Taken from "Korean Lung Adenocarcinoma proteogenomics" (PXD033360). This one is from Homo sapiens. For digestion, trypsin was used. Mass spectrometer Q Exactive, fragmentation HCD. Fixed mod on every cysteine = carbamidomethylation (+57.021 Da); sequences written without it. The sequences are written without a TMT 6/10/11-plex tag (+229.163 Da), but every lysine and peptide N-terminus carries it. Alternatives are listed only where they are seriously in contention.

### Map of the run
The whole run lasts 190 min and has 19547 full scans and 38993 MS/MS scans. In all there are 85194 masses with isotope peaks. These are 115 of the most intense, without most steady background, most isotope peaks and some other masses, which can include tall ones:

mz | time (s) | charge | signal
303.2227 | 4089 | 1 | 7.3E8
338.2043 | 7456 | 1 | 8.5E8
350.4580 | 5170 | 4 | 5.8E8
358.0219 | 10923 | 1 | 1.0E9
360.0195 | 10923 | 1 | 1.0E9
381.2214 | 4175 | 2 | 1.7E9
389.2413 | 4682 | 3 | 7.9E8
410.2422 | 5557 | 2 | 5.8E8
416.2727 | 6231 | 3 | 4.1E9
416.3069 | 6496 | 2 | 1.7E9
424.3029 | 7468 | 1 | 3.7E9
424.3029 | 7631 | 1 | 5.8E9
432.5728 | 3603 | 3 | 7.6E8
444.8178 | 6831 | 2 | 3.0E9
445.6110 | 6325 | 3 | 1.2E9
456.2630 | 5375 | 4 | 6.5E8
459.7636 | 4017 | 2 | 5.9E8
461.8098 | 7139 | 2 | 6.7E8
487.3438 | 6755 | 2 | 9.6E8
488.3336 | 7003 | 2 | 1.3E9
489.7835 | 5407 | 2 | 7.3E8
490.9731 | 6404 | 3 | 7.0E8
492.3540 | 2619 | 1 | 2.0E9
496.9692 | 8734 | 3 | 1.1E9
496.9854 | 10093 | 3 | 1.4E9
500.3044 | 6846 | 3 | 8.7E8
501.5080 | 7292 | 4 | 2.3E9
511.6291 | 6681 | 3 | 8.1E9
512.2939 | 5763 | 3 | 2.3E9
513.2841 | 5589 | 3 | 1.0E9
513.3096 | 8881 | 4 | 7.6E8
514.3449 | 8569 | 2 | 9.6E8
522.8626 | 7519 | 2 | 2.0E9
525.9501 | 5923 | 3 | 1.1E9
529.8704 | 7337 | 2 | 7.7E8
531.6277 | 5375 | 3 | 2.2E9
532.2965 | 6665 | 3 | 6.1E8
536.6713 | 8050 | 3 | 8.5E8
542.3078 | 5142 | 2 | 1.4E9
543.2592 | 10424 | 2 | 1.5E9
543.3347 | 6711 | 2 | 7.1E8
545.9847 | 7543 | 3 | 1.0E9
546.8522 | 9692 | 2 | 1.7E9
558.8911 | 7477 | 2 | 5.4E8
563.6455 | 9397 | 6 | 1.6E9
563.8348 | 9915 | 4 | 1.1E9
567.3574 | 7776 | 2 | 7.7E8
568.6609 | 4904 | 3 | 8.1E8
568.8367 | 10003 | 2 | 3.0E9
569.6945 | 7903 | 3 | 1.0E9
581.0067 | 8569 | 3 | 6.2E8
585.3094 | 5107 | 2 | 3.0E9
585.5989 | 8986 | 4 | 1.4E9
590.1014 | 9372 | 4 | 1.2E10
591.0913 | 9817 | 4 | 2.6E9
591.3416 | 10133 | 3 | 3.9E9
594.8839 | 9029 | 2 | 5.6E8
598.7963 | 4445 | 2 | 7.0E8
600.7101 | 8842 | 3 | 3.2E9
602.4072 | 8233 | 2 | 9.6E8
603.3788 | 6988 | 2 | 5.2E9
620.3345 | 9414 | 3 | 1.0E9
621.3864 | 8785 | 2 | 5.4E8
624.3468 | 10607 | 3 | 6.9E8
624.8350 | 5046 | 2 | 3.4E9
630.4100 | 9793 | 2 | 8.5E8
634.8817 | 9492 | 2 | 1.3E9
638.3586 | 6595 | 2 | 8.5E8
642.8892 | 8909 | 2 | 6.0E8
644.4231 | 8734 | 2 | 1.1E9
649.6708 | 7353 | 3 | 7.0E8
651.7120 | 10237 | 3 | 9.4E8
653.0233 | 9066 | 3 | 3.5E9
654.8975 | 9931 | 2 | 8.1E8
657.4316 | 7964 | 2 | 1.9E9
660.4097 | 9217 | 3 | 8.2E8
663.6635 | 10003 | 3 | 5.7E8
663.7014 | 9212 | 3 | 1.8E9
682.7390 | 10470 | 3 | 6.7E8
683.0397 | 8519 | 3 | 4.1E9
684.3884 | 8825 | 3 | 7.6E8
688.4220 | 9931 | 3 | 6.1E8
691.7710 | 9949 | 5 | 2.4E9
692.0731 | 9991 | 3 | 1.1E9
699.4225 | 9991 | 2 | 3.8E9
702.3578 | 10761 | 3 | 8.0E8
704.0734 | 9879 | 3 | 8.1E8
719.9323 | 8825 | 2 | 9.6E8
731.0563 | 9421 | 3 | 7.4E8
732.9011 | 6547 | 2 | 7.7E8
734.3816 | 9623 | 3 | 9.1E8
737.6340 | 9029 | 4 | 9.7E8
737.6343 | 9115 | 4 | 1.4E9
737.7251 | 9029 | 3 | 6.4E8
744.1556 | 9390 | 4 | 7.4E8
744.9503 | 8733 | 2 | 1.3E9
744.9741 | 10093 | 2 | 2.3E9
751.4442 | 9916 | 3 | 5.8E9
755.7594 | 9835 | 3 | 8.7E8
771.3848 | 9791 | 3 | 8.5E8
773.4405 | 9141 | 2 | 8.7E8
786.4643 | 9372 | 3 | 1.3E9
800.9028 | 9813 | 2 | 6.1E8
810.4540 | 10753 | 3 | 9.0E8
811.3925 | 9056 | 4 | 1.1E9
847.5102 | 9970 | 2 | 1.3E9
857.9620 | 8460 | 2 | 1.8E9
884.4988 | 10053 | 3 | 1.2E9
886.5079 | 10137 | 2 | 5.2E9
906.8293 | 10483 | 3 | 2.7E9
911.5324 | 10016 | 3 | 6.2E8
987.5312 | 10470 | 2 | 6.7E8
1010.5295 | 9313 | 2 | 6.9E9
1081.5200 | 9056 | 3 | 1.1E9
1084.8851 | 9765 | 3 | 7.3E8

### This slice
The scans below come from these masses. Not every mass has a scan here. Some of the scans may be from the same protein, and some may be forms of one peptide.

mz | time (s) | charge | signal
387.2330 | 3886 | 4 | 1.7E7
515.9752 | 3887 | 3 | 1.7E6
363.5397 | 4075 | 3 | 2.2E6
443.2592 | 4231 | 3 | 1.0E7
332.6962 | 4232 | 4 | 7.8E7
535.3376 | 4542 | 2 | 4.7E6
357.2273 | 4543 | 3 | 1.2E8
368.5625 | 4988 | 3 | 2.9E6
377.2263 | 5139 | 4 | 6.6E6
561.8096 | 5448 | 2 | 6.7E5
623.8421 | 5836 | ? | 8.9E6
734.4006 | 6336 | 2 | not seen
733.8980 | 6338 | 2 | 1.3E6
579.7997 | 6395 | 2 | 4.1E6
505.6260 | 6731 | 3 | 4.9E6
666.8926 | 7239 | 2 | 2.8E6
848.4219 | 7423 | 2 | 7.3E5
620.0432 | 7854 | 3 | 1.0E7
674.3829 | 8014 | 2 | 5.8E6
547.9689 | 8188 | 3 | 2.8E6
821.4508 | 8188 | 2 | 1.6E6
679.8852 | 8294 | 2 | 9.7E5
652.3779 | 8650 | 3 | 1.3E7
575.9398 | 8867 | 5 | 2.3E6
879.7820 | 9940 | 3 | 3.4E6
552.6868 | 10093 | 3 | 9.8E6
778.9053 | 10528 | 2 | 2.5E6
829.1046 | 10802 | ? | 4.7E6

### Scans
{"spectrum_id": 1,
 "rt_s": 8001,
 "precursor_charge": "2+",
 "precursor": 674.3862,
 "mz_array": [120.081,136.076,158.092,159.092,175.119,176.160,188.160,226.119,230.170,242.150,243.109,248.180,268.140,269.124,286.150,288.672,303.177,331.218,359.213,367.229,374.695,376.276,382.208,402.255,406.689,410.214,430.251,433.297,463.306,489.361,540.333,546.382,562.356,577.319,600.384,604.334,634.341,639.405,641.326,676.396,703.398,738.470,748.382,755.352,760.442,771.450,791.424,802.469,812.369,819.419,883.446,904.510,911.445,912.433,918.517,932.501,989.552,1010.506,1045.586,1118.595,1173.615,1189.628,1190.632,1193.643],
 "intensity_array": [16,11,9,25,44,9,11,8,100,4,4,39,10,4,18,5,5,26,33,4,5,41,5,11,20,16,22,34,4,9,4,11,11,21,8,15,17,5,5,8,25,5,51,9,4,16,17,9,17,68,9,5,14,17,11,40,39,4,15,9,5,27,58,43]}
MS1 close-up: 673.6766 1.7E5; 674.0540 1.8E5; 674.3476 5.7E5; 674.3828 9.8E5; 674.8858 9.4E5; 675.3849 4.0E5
Assignments:
175.119	y1
303.177	y2
600.384	y5
771.450	y7
918.517	y8
989.552	y9
359.213	b1
430.251	b2
577.319	b3
634.341	b4
748.382	b5
819.419	b6
932.501	b7
1045.586	b8
158.092	y1-NH3
286.150	y2-NH3
331.218	a1
402.255	a2
791.424	a6
904.510	a7
242.150	internal-LQ
243.109	internal-GNA
120.081	Imm-F
230.170	whole tag
Best match: EAFGNALLQR (prob. 90%)
From: GSK3B-interacting protein (GSKIP, Q9P0R6)

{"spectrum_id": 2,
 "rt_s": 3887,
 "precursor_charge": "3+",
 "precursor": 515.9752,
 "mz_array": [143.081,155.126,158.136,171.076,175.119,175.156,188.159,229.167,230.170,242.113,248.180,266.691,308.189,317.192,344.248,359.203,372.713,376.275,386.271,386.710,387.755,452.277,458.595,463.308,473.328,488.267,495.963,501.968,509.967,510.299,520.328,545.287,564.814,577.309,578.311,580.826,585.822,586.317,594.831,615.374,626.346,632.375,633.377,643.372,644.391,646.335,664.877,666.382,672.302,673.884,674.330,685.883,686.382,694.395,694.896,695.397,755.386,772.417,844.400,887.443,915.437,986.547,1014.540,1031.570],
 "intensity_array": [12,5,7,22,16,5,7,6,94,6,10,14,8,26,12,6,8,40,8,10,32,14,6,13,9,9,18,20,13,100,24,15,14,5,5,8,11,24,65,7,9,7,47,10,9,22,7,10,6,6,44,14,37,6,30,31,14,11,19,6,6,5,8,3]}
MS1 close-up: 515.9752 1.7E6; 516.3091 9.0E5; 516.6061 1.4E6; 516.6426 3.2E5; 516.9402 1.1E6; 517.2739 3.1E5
Assignments:
376.275	y1
266.691	y2 2+
387.755	y4 2+
452.277	y5 2+
580.826	y7 2+
386.271	b1
643.372	b3
772.417	b4
386.710	b4 2+
1014.540	b6
585.822	b7 2+
644.391	y3-NH3
626.346	b3-NH3
755.386	b4-NH3
577.309	b7-NH3 2+
615.374	a3
986.547	a6
509.967	precursor-H2O 3+
510.299	precursor-NH3 3+
230.170	whole tag
Best match: RQEELERK (prob. 95%)
From: Secretory carrier-associated membrane protein 1 (SCAMP1, O15126) (or a close relative)

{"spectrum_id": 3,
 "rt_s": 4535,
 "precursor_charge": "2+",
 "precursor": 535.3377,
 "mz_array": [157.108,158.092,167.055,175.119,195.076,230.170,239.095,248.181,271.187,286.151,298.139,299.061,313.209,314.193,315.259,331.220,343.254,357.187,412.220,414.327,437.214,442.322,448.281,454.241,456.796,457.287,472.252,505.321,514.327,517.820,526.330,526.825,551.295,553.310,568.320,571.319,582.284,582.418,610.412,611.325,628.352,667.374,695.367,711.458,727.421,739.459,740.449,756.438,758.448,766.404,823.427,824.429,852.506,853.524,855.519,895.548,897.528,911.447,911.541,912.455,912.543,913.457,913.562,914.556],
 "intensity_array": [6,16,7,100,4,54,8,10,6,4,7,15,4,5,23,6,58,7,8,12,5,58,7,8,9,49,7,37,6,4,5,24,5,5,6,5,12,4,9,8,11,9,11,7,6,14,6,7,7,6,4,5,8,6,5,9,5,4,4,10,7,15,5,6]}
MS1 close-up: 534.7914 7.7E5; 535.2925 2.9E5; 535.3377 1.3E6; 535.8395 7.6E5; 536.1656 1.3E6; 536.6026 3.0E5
Assignments:
175.119	y1
331.220	y2
628.352	y5
727.421	y6
343.254	b1
442.322	b2
610.412	b4
739.459	b5
895.548	b6
448.281	b6 2+
157.108	y1-H2O
158.092	y1-NH3
313.209	y2-H2O
314.193	y2-NH3
611.325	y5-NH3
315.259	a1
414.327	a2
582.418	a4
711.458	a5
526.330	precursor-H2O 2+
526.825	precursor-NH3 2+
286.151	internal-ER
298.139	internal-PAE
357.187	internal-AER
454.241	internal-PAER
230.170	whole tag
Best match: LVPAERR (prob. 85%)
From: Caveolae-associated protein 1 (CAVIN1, Q6NZI2)

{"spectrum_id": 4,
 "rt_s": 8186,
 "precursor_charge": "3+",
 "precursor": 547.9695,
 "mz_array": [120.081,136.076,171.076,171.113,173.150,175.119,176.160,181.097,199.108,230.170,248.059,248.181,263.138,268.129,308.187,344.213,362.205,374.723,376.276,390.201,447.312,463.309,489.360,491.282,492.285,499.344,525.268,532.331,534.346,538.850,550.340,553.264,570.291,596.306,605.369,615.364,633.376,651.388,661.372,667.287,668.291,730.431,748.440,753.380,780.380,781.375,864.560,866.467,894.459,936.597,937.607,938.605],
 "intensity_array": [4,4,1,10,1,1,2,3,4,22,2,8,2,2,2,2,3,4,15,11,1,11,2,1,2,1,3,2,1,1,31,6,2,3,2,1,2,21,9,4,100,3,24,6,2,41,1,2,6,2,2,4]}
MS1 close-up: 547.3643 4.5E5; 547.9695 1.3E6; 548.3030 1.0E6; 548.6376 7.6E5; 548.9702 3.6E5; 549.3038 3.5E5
Assignments:
376.276	y1
463.309	y2
550.340	y3
651.388	y4
748.440	y5
374.723	y5 2+
390.201	b1
553.264	b2
668.291	b3
781.375	b4
894.459	b5
532.331	y3-H2O
633.376	y4-H2O
730.431	y5-H2O
362.205	a1
525.268	a2
753.380	a4
866.467	a5
171.113	internal-PT-CO
181.097	internal-PT-H2O
199.108	internal-PT
136.076	Imm-Y
230.170	whole tag
Best match: CYDLIPTSSK (prob. 99%)
From: 5'-AMP-activated protein kinase subunit gamma-1 (PRKAG1, P54619)

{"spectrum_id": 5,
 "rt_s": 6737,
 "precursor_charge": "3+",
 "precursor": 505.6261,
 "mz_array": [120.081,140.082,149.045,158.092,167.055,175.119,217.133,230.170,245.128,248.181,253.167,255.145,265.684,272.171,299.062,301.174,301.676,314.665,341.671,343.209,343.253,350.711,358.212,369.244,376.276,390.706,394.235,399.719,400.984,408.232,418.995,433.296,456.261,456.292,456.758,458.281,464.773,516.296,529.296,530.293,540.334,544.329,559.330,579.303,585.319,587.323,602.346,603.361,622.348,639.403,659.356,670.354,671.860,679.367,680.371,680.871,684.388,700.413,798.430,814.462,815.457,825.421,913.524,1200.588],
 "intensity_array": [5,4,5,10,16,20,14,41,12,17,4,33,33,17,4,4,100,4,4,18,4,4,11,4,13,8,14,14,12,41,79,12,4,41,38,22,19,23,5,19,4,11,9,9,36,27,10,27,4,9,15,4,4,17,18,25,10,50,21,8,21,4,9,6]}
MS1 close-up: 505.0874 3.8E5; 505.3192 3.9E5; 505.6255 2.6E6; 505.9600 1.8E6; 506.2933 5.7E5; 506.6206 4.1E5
Assignments:
175.119	y1
272.171	y2
343.209	y3
456.292	y4
603.361	y5
700.413	y6
350.711	y6 2+
814.462	y7
913.524	y8
602.346	b3
301.676	b3 2+
815.457	b5
408.232	b5 2+
456.758	b6 2+
530.293	b7 2+
622.348	b9 2+
158.092	y1-NH3
255.145	y2-NH3
585.319	b3-NH3
684.388	b4-NH3
798.430	b5-NH3
399.719	b5-NH3 2+
217.133	internal-PF-CO
245.128	internal-PF
358.212	internal-PFL
120.081	Imm-F
230.170	whole tag
Best match: RTDVNPFLAPR (prob. 99%)
From: Thyroid receptor-interacting protein 11 (TRIP11, Q15643)

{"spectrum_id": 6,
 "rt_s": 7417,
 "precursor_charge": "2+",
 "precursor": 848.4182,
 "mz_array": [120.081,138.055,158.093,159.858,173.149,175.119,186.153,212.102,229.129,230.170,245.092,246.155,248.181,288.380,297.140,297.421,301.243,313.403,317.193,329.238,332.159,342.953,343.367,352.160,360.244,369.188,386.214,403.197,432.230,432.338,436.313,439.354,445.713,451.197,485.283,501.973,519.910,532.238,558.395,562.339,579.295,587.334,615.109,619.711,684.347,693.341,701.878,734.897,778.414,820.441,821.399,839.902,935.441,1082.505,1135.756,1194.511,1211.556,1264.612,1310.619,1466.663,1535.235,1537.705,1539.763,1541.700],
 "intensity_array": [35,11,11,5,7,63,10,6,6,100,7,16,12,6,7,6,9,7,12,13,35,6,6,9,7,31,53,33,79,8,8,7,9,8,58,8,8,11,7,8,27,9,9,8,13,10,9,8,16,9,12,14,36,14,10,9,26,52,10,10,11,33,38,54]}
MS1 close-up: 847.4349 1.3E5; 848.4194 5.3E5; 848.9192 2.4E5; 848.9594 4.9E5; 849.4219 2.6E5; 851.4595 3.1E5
Assignments:
175.119	y1
386.214	y3
485.283	y4
1264.612	y10
432.230	b2
579.295	b3
693.341	b4
821.399	b5
935.441	b6
1082.505	b7
1211.556	b8
1310.619	b9
158.093	y1-NH3
369.188	y3-NH3
839.902	precursor-NH3 2+
212.102	internal-PN
120.081	Imm-F
230.170	whole tag
Best match: SDFNQNFEVPNR (prob. 99%)
From: Myeloid cell nuclear differentiation antigen (MNDA, P41218)

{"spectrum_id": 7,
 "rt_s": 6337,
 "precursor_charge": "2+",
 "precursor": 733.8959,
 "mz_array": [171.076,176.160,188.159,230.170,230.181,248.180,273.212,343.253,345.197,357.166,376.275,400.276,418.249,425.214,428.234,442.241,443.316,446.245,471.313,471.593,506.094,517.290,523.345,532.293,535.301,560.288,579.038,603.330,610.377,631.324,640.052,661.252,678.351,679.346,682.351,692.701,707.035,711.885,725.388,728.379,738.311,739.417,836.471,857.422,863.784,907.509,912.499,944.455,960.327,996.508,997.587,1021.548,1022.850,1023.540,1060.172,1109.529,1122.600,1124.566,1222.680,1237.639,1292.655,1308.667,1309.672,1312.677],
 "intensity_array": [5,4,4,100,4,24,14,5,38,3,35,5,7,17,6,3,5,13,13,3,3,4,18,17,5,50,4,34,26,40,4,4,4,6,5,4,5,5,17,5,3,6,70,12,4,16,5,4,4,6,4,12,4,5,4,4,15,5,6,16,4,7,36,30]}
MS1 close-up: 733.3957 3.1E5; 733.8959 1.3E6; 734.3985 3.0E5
Assignments:
376.275	y1
523.345	y2
610.377	y3
739.417	y4
836.471	y5
907.509	y6
1021.548	y7
1122.600	y8
345.197	b1
446.245	b2
560.288	b3
631.324	b4
728.379	b5
857.422	b6
944.455	b7
428.234	b2-H2O
418.249	a2
532.293	a3
603.330	a4
725.388	precursor-NH3 2+
230.170	whole tag
Best match: DTNAPESFK (prob. 99%)
From: Thyroid receptor-interacting protein 11 (TRIP11, Q15643)

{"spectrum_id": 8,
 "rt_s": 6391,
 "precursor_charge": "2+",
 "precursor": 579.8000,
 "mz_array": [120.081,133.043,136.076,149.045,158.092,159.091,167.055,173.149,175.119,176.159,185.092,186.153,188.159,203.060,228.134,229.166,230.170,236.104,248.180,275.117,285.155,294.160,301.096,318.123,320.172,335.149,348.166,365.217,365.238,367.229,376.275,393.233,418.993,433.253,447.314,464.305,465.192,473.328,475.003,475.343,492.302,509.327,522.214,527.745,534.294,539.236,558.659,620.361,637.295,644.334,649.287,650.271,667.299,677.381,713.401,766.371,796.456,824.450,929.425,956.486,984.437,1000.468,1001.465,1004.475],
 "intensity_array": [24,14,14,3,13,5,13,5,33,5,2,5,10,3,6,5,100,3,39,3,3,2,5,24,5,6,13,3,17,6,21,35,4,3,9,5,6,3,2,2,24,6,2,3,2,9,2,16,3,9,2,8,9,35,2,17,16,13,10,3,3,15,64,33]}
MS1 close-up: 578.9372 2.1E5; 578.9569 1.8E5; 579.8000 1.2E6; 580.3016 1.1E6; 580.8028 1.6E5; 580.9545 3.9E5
Assignments:
175.119	y1
335.149	y2
539.236	y4
667.299	y5
766.371	y6
393.233	b1
492.302	b2
620.361	b3
677.381	b4
824.450	b5
158.092	y1-NH3
318.123	y2-NH3
465.192	y3-NH3
522.214	y4-NH3
650.271	y5-NH3
365.238	a1
464.305	a2
796.456	a5
285.155	internal-VQG
120.081	Imm-F
133.043	Imm-C(cam)
136.076	Imm-Y
230.170	whole tag
Best match: YVQGFCR (prob. 99%)
From: 5-oxoprolinase (OPLAH, O14841)

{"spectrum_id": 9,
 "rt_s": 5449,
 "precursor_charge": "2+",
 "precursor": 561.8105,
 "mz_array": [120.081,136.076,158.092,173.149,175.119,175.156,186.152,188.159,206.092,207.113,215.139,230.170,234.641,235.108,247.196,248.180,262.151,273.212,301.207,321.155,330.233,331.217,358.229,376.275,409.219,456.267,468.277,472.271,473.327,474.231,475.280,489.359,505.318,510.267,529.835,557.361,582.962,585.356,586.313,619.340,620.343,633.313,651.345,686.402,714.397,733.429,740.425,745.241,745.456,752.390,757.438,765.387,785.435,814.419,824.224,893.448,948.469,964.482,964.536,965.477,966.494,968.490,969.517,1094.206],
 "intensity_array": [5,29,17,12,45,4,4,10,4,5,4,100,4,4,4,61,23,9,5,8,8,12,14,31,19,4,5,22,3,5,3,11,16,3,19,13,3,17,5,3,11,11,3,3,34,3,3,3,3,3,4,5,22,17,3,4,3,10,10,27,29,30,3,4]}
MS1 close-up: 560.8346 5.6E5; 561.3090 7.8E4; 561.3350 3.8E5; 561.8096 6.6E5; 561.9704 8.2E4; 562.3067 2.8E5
Assignments:
175.119	y1
409.219	y3
651.345	y5
765.387	y6
358.229	b1
472.271	b2
585.356	b3
714.397	b4
785.435	b5
158.092	y1-NH3
321.155	y2-NH3
330.233	a1
557.361	a3
686.402	a4
757.438	a5
136.076	Imm-Y
230.170	whole tag
Best match: QNLEAYR (prob. 99%)
From: Peregrin (BRPF1, P55201)

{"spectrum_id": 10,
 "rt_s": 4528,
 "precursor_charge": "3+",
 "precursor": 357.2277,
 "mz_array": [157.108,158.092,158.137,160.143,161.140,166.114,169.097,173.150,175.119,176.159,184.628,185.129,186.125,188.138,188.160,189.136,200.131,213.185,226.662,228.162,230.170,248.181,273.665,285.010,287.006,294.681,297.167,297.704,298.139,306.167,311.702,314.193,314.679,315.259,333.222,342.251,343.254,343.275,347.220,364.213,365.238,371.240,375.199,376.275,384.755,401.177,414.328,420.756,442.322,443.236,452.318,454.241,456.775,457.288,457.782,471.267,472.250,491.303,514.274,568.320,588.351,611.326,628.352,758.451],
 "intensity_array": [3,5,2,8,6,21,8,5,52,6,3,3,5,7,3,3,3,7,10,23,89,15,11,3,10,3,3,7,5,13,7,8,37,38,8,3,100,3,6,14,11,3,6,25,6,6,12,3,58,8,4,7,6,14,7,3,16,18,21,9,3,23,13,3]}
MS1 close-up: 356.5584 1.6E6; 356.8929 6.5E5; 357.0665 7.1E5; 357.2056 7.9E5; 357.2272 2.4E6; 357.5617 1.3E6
The same neutral mass as scan 3, in a different charge state and at about the same time. Shared peaks include scan 3's b1, b2, y1 and y5.
Assignments:
175.119	y1
166.114	y2 2+
628.352	y5
314.679	y5 2+
364.213	y6 2+
343.254	b1
442.322	b2
157.108	y1-H2O
158.092	y1-NH3
314.193	y2-NH3
443.236	y3-NH3
514.274	y4-NH3
611.326	y5-NH3
306.167	y5-NH3 2+
315.259	a1
414.328	a2
169.097	internal-PA
298.139	internal-PAE
454.241	internal-PAER
230.170	whole tag
Best match: LVPAERR (prob. 85%)
From: Caveolae-associated protein 1 (CAVIN1, Q6NZI2)

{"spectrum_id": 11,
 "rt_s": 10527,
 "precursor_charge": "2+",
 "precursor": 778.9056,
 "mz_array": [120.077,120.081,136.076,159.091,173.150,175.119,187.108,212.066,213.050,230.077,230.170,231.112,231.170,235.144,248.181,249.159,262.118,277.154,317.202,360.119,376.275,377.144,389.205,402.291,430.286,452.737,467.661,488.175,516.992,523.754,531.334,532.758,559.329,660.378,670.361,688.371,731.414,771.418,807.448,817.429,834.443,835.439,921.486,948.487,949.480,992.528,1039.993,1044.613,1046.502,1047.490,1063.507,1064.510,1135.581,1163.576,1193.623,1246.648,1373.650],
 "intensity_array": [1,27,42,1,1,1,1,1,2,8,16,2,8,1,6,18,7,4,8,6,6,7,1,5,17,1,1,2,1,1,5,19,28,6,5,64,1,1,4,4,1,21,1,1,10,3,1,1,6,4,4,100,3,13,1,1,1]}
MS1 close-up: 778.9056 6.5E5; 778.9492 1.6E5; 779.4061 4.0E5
Assignments:
231.170	y2
317.202	b1
430.286	b2
559.329	b3
688.371	b4
835.439	b5
949.480	b6
1064.510	b7
1163.576	b8
670.361	b4-H2O
817.429	b5-H2O
1046.502	b7-H2O
1047.490	b7-NH3
402.291	a2
531.334	a3
660.378	a4
807.448	a5
921.486	a6
1135.581	a8
230.077	internal-ND
249.159	internal-YL-CO
262.118	internal-FN
277.154	internal-YL
377.144	internal-FND
120.081	Imm-F
136.076	Imm-Y
230.170	whole tag
Best match: SLEEFNDVYLV (prob. 99%)
From: Mitogen-activated protein kinase 14 (MAPK14, Q16539)

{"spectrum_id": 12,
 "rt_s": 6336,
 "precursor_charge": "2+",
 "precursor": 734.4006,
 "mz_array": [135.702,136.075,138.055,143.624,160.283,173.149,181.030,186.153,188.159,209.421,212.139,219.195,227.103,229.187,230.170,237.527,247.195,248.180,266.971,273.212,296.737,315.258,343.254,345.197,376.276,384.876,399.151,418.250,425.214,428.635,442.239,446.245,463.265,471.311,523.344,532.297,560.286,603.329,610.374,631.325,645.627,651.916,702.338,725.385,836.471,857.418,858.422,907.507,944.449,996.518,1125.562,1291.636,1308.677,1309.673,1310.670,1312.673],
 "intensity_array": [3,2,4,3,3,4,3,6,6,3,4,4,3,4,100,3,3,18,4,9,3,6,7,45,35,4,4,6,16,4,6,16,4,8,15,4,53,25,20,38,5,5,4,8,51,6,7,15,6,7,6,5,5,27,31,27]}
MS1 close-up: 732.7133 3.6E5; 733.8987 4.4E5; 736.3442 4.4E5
Assignments:
376.276	y1
523.344	y2
610.374	y3
836.471	y5
907.507	y6
345.197	b1
446.245	b2
560.286	b3
631.325	b4
857.418	b6
944.449	b7
418.250	a2
532.297	a3
603.329	a4
725.385	precursor-NH3 2+
227.103	internal-PE
230.170	whole tag
858.422	b6 13C
Best match: DTNAPESFK picked at isotope +1 (prob. 99%)
From: Thyroid receptor-interacting protein 11 (TRIP11, Q15643)

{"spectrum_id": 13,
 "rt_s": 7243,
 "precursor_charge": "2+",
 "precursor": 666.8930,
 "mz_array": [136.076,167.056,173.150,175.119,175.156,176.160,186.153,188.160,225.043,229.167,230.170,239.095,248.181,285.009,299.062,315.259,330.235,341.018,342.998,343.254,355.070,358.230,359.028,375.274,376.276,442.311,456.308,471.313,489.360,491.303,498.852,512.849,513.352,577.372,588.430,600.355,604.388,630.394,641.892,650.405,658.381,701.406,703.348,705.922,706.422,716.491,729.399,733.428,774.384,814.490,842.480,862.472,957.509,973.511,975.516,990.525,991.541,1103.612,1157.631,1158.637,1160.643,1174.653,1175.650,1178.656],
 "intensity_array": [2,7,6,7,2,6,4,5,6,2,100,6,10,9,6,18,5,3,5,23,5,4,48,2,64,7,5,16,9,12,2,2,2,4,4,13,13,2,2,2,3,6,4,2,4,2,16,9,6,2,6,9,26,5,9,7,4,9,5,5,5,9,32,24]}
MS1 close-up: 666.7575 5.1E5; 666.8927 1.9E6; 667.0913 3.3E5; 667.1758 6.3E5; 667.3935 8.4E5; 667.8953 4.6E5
Assignments:
376.276	y1
491.303	y2
604.388	y3
733.428	y4
862.472	y5
990.525	y6
343.254	b1
471.313	b2
600.355	b3
729.399	b4
842.480	b5
957.509	b6
973.511	y6-NH3
315.259	a1
701.406	a4
814.490	a5
658.381	precursor-NH3 2+
230.170	whole tag
Best match: LQEELDK (prob. 75%) or LQEEIDK (prob. 15%)
Mass alone cannot separate the I and L versions.
From: Thyroid receptor-interacting protein 11 (TRIP11, Q15643) (or a close relative)

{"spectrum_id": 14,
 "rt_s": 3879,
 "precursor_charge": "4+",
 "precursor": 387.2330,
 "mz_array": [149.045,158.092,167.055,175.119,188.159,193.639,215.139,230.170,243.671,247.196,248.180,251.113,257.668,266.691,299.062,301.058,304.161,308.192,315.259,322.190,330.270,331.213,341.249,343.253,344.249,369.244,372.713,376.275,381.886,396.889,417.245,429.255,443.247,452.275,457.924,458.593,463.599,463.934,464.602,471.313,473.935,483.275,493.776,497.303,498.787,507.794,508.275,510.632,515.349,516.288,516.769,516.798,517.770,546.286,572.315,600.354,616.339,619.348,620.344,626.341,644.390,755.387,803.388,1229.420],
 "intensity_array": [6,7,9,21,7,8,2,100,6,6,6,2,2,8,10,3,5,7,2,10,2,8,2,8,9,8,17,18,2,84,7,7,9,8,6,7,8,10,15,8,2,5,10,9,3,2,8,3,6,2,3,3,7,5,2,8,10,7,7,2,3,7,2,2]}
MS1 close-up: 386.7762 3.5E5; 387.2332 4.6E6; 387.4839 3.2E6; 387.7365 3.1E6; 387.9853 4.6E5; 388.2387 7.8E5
The same neutral mass as scan 2, in a different charge state and at about the same time. Shared peaks include scan 2's y1, y2 2+ and y5 2+.
Assignments:
376.275	y1
266.691	y2 2+
331.213	y3 2+
452.275	y5 2+
516.798	y6 2+
193.639	b1 2+
257.668	b2 2+
322.190	b3 2+
515.349	y2-NH3
644.390	y3-NH3
507.794	y6-H2O 2+
572.315	y7-NH3 2+
497.303	b2-NH3
626.341	b3-NH3
755.387	b4-NH3
230.170	whole tag
Best match: RQEELERK (prob. 99%)
From: Secretory carrier-associated membrane protein 1 (SCAMP1, O15126) (or a close relative)

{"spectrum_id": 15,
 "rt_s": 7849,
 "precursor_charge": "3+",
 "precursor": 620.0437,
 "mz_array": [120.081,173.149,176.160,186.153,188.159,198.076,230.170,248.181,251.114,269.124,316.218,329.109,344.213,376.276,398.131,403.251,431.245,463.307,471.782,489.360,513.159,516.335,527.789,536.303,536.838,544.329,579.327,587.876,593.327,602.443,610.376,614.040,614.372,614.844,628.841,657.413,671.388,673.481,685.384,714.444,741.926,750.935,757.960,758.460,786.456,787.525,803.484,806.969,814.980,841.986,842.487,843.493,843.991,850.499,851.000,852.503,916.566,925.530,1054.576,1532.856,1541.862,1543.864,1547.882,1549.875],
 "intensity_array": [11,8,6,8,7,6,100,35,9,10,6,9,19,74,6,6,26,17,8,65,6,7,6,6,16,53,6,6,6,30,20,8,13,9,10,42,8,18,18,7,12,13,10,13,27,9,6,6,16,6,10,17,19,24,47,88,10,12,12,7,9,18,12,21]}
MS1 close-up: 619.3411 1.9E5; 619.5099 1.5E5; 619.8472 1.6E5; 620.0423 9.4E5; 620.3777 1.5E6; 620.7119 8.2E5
Assignments:
376.276	y1
489.360	y2
602.443	y3
673.481	y4
787.525	y5
916.566	y6
536.838	y7 2+
714.444	y10 2+
757.960	y11 2+
344.213	b1
431.245	b2
544.329	b3
657.413	b4
786.456	b5
471.782	b6 2+
536.303	b7 2+
593.327	b8 2+
628.841	b9 2+
685.384	b10 2+
741.926	b11 2+
925.530	b6-NH3
1054.576	b7-NH3
527.789	b7-NH3 2+
316.218	a1
403.251	a2
516.335	a3
758.460	a5
614.040	precursor-H2O 3+
614.372	precursor-NH3 3+
230.170	whole tag
Best match: NSLLERENALLK (prob. 99%)
From: TSC22 domain family protein 2 (TSC22D2, O75157)

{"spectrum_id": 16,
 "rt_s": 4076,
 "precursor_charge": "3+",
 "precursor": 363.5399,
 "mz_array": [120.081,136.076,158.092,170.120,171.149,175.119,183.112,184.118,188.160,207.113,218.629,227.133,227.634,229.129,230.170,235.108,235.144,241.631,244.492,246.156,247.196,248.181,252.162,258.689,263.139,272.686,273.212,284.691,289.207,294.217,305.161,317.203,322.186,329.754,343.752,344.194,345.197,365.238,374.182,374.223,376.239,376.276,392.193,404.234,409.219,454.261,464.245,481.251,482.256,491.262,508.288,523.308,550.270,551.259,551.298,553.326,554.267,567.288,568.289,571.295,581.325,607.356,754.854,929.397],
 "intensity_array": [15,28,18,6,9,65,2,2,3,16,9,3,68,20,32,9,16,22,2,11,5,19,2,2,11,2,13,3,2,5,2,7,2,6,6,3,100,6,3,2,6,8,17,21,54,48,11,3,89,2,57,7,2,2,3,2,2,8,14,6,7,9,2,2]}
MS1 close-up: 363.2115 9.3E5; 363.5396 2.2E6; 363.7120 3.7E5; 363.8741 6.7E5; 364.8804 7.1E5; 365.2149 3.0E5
Assignments:
175.119	y1
246.156	y2
409.219	y3
508.288	y4
607.356	y5
345.197	b1
482.256	b2
241.631	b2 2+
581.325	b3
158.092	y1-NH3
229.129	y2-NH3
392.193	y3-NH3
491.262	y4-NH3
464.245	b2-H2O
317.203	a1
454.261	a2
553.326	a3
207.113	internal-YA-CO
235.108	internal-YA
235.144	internal-VY-CO
263.139	internal-VY
136.076	Imm-Y
230.170	whole tag
Best match: DHVVYAR (prob. 99%)
From: Caveolae-associated protein 1 (CAVIN1, Q6NZI2)

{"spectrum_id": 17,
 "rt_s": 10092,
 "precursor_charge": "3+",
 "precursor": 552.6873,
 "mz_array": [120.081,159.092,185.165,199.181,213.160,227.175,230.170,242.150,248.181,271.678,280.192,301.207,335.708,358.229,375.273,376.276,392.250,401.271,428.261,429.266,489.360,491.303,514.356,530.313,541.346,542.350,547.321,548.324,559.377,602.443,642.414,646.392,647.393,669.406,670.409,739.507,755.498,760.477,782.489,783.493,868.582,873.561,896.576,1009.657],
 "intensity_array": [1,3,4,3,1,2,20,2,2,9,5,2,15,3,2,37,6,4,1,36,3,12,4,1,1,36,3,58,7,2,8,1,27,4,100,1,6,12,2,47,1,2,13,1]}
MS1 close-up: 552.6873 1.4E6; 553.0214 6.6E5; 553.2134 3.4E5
Assignments:
376.276	y1
491.303	y2
548.324	y3
647.393	y4
760.477	y5
873.561	y6
301.207	b1
358.229	b2
429.266	b3
542.350	b4
670.409	b5
783.493	b6
896.576	b7
1009.657	b8
530.313	y3-H2O
401.271	a3
514.356	a4
642.414	a5
755.498	a6
868.582	a7
185.165	internal-LV-CO
199.181	internal-LL-CO
213.160	internal-LV
227.175	internal-LL
242.150	internal-LQ
230.170	whole tag
Best match: AGALQLLLVGDK (prob. 99%)
From: Phospholipid transfer protein (PLTP, P55058)

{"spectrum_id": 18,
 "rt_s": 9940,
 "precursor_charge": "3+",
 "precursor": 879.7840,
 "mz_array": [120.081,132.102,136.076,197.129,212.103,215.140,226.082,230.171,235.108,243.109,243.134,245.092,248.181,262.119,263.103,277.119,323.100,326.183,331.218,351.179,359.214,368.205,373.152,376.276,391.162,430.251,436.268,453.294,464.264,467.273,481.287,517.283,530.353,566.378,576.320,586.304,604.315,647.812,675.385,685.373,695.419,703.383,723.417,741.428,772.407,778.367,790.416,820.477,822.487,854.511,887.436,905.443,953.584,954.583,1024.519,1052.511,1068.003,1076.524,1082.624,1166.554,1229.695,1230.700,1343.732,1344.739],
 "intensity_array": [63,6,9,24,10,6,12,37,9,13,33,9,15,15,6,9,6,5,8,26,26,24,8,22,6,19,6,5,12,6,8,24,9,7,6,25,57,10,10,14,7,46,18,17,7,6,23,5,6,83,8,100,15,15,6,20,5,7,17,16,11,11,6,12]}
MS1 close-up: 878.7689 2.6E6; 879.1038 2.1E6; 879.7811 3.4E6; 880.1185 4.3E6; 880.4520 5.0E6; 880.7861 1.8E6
Assignments:
132.102	y1
854.511	y7
953.584	y8
1082.624	y9
1229.695	y10
1343.732	y11
359.214	b1
430.251	b2
517.283	b3
604.315	b4
703.383	b5
790.416	b6
905.443	b7
1052.511	b8
1166.554	b9
243.134	y2-H2O
586.304	b4-H2O
685.373	b5-H2O
772.407	b6-H2O
887.436	b7-H2O
331.218	a1
576.320	a4
675.385	a5
1024.519	a8
197.129	internal-VP
212.103	internal-PN
235.108	internal-DF-CO
243.109	internal-NQ
262.119	internal-FN
263.103	internal-DF
277.119	internal-FE
368.205	internal-PNR
373.152	internal-NFE-H2O
391.162	internal-NFE
467.273	internal-VPNR
481.287	internal-PNRI
723.417	internal-PNRIIE
120.081	Imm-F
230.171	whole tag
954.583	y8 13C
1230.700	y10 13C
Best match: EASSVSDFNQNFEVPNRIIEI (prob. 99%)
From: Myeloid cell nuclear differentiation antigen (MNDA, P41218)

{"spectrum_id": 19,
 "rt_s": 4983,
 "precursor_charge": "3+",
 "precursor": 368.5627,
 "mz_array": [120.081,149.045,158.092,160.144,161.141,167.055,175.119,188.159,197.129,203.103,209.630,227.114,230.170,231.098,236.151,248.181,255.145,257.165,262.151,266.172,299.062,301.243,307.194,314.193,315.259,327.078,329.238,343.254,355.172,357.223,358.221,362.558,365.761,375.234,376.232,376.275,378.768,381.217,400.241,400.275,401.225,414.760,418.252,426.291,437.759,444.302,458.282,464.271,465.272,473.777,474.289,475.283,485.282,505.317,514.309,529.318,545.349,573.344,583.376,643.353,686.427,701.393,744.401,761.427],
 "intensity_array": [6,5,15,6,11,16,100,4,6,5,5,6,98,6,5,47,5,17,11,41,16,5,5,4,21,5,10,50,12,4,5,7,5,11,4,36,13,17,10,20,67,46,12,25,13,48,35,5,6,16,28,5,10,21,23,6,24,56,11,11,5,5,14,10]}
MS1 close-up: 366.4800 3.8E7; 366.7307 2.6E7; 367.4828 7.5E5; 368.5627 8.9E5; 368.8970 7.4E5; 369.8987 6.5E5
Assignments:
175.119	y1
418.252	y3
209.630	y3 2+
266.172	y4 2+
761.427	y6
381.217	y6 2+
343.254	b1
444.302	b2
573.344	b3
686.427	b4
158.092	y1-NH3
314.193	y2-NH3
400.241	y3-H2O
401.225	y3-NH3
514.309	y4-NH3
257.165	y4-H2O 2+
643.353	y5-NH3
744.401	y6-NH3
426.291	b2-H2O
315.259	a1
545.349	a3
362.558	precursor-H2O 3+
203.103	internal-TE-CO
231.098	internal-TE
357.223	internal-ISR
230.170	whole tag
Best match: LTEISRR (prob. 95%)
From: Thyroid receptor-interacting protein 11 (TRIP11, Q15643)

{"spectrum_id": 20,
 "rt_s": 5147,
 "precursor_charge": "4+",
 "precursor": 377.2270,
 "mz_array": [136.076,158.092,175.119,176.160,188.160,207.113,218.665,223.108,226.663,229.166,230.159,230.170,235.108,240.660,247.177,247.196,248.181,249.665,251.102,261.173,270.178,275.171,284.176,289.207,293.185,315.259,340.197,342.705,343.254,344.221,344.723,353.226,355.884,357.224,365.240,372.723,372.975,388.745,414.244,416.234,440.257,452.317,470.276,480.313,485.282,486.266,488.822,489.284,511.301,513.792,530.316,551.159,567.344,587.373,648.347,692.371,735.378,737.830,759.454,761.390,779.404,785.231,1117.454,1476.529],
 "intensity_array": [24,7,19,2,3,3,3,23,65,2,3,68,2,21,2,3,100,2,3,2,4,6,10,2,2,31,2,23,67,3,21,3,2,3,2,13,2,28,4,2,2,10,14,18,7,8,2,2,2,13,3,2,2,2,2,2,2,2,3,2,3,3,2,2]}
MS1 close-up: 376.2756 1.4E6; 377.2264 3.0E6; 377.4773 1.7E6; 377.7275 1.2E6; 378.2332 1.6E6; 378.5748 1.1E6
Assignments:
388.745	y4 2+
470.276	y5 2+
513.792	y6 2+
343.254	b1
480.313	b2
240.660	b2 2+
567.344	b3
284.176	b3 2+
759.454	y4-NH3
275.171	b3-H2O 2+
315.259	a1
452.317	a2
372.723	precursor-H2O 4+
372.975	precursor-NH3 4+
136.076	Imm-Y
230.170	whole tag
Best match: LHSYWTLK (prob. 80%)
From: Peregrin (BRPF1, P55201), if the peptide is right

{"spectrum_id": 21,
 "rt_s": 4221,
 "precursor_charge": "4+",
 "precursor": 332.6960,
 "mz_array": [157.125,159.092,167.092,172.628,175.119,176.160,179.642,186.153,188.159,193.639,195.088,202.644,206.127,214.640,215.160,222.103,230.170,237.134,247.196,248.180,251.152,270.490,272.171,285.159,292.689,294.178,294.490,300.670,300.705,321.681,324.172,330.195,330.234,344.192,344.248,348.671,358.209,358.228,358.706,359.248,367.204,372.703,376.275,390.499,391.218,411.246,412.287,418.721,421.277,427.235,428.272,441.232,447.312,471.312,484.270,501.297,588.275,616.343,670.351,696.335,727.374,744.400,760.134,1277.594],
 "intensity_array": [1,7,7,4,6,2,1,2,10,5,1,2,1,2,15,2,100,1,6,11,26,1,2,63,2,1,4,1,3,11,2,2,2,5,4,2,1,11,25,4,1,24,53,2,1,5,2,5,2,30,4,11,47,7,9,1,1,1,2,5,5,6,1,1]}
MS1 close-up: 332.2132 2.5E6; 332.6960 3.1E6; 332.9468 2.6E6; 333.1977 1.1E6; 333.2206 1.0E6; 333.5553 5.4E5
Assignments:
376.275	y1
447.312	y2
292.689	y3 2+
193.639	b1 2+
501.297	b2
251.152	b2 2+
344.192	b3 2+
744.400	b4
372.703	b4 2+
441.232	b5 2+
294.490	b5 3+
359.248	y1-NH3
484.270	b2-NH3
670.351	b3-NH3
727.374	b4-NH3
159.092	Imm-W
230.170	whole tag
Best match: RDWGHAK (prob. 99%)
From: GDP-mannose 4,6 dehydratase (GMDS, O60547)

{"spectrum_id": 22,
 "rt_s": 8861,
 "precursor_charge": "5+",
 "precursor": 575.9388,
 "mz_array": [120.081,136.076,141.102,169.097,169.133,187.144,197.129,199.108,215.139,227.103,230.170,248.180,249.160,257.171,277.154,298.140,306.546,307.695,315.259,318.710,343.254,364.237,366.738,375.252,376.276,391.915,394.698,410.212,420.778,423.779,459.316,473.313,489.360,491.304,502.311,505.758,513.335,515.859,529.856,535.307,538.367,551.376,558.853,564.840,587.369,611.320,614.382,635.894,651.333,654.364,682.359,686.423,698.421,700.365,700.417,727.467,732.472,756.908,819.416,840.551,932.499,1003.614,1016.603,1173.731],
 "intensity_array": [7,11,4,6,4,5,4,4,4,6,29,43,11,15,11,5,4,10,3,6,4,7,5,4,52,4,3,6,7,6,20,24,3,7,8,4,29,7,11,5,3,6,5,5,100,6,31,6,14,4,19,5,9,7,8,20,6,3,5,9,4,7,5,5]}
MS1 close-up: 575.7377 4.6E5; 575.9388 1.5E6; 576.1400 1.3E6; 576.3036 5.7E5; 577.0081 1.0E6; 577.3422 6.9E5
Assignments:
376.276	y1
513.335	y2
257.171	y2 2+
614.382	y3
307.695	y3 2+
727.467	y4
364.237	y4 2+
840.551	y5
420.778	y5 2+
1003.614	y6
502.311	y6 2+
558.853	y7 2+
343.254	b1
318.710	b3 2+
375.252	b4 2+
423.779	b5 2+
473.313	b6 2+
529.856	b7 2+
1173.731	b8
587.369	b8 2+
391.915	b8 3+
635.894	b9 2+
700.417	b10 2+
732.472	b4-NH3
366.738	b4-NH3 2+
315.259	a1
169.133	internal-PV-CO
187.144	internal-TL-CO
197.129	internal-PV
199.108	internal-PE-CO
215.139	internal-TL
227.103	internal-PE
249.160	internal-LY-CO
277.154	internal-LY
651.333	internal-PVIDPE
136.076	Imm-Y
230.170	whole tag
Best match: IHRLPVIDPESGNTLYILTHK picked at isotope +1 (prob. 98%)
From: 5'-AMP-activated protein kinase subunit gamma-1 (PRKAG1, P54619)

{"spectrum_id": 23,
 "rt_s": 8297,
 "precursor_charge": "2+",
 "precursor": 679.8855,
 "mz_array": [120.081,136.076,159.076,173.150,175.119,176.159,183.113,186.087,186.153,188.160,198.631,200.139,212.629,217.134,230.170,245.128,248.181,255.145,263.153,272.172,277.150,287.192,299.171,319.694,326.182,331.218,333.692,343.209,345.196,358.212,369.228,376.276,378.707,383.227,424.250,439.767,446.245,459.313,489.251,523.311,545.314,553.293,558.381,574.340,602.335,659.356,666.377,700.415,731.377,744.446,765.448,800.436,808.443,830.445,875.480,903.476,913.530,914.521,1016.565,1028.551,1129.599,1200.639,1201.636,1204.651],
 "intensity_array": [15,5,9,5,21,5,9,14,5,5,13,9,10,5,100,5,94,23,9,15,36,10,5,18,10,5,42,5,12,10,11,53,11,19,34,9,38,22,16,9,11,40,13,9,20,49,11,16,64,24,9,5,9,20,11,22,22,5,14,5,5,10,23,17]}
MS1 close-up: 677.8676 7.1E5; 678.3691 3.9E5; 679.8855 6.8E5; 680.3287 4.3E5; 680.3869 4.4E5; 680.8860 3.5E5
Relative to scan 5, the neutral mass is about 156.10 Da lighter. Shared peaks include that scan's y1, y2, y3, y6 and y8. Shifted by that mass: scan 5's b3 to 446.245 (b2 here), b5 to 659.356 (b4 here).
Assignments:
175.119	y1
272.172	y2
343.209	y3
700.415	y6
913.530	y8
1028.551	y9
331.218	b1
446.245	b2
545.314	b3
659.356	b4
903.476	b6
1016.565	b7
255.145	y2-NH3
326.182	y3-NH3
875.480	a6
358.212	internal-PFL
120.081	Imm-F
230.170	whole tag
Best match: TDVNPFLAPR (prob. 99%)
From: Thyroid receptor-interacting protein 11 (TRIP11, Q15643)

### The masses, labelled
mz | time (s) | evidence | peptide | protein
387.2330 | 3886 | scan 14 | RQEELERK | SCAMP1 (or a close relative)
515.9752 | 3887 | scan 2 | RQEELERK | SCAMP1 (or a close relative)
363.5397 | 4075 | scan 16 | DHVVYAR | CAVIN1
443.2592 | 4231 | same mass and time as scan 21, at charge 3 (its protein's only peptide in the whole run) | RDWGHAK | GMDS (rests on one peptide)
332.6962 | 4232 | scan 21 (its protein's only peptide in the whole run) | RDWGHAK | GMDS (rests on one peptide)
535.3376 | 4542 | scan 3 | LVPAERR | CAVIN1
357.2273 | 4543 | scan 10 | LVPAERR | CAVIN1
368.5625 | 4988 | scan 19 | LTEISRR | TRIP11
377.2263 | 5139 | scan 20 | LHSYWTLK (uncertain) | BRPF1, if the peptide is right
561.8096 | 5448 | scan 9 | QNLEAYR | BRPF1
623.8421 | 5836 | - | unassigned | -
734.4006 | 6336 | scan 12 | DTNAPESFK picked at isotope +1 | TRIP11
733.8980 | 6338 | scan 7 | DTNAPESFK | TRIP11
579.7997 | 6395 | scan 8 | YVQGFCR | OPLAH
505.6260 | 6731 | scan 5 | RTDVNPFLAPR | TRIP11
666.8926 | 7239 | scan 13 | LQEELDK (I or L uncertain) | TRIP11 (or a close relative)
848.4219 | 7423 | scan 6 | SDFNQNFEVPNR | MNDA
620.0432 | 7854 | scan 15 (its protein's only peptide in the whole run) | NSLLERENALLK | TSC22D2 (rests on one peptide)
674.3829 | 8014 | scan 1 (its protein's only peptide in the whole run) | EAFGNALLQR | GSKIP (rests on one peptide)
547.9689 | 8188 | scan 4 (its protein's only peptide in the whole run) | CYDLIPTSSK | PRKAG1 (rests on one peptide)
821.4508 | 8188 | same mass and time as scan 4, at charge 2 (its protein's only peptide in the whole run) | CYDLIPTSSK | PRKAG1 (rests on one peptide)
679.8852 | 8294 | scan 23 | TDVNPFLAPR | TRIP11
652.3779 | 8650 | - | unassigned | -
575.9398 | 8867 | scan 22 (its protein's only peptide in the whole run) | IHRLPVIDPESGNTLYILTHK picked at isotope +1 | PRKAG1 (rests on one peptide)
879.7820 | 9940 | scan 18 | EASSVSDFNQNFEVPNRIIEI | MNDA
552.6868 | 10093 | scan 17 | AGALQLLLVGDK | PLTP
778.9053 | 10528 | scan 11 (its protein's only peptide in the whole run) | SLEEFNDVYLV | MAPK14 (rests on one peptide)
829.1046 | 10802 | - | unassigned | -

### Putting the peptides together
- Scans 3, 10 and 16: 2 peptides of Caveolae-associated protein 1 (CAVIN1, Q6NZI2). These scans cover residues 281-287 and 304-310 of its 390 residues.
- Scans 4 and 22: 2 peptides of 5'-AMP-activated protein kinase subunit gamma-1 (PRKAG1, P54619). These scans cover residues 38-47 and 150-170 of its 331 residues.
- Scans 5, 7, 12, 13, 19 and 23: 5 peptides of Thyroid receptor-interacting protein 11 (TRIP11, Q15643). These scans cover residues 247-253, 827-833, 1898-1906 and 1916-1926 of its 1979 residues. 1 of the peptides could also come from a close relative.
- Scans 6 and 18: 2 peptides of Myeloid cell nuclear differentiation antigen (MNDA, P41218). These scans cover residues 282-302 of its 407 residues.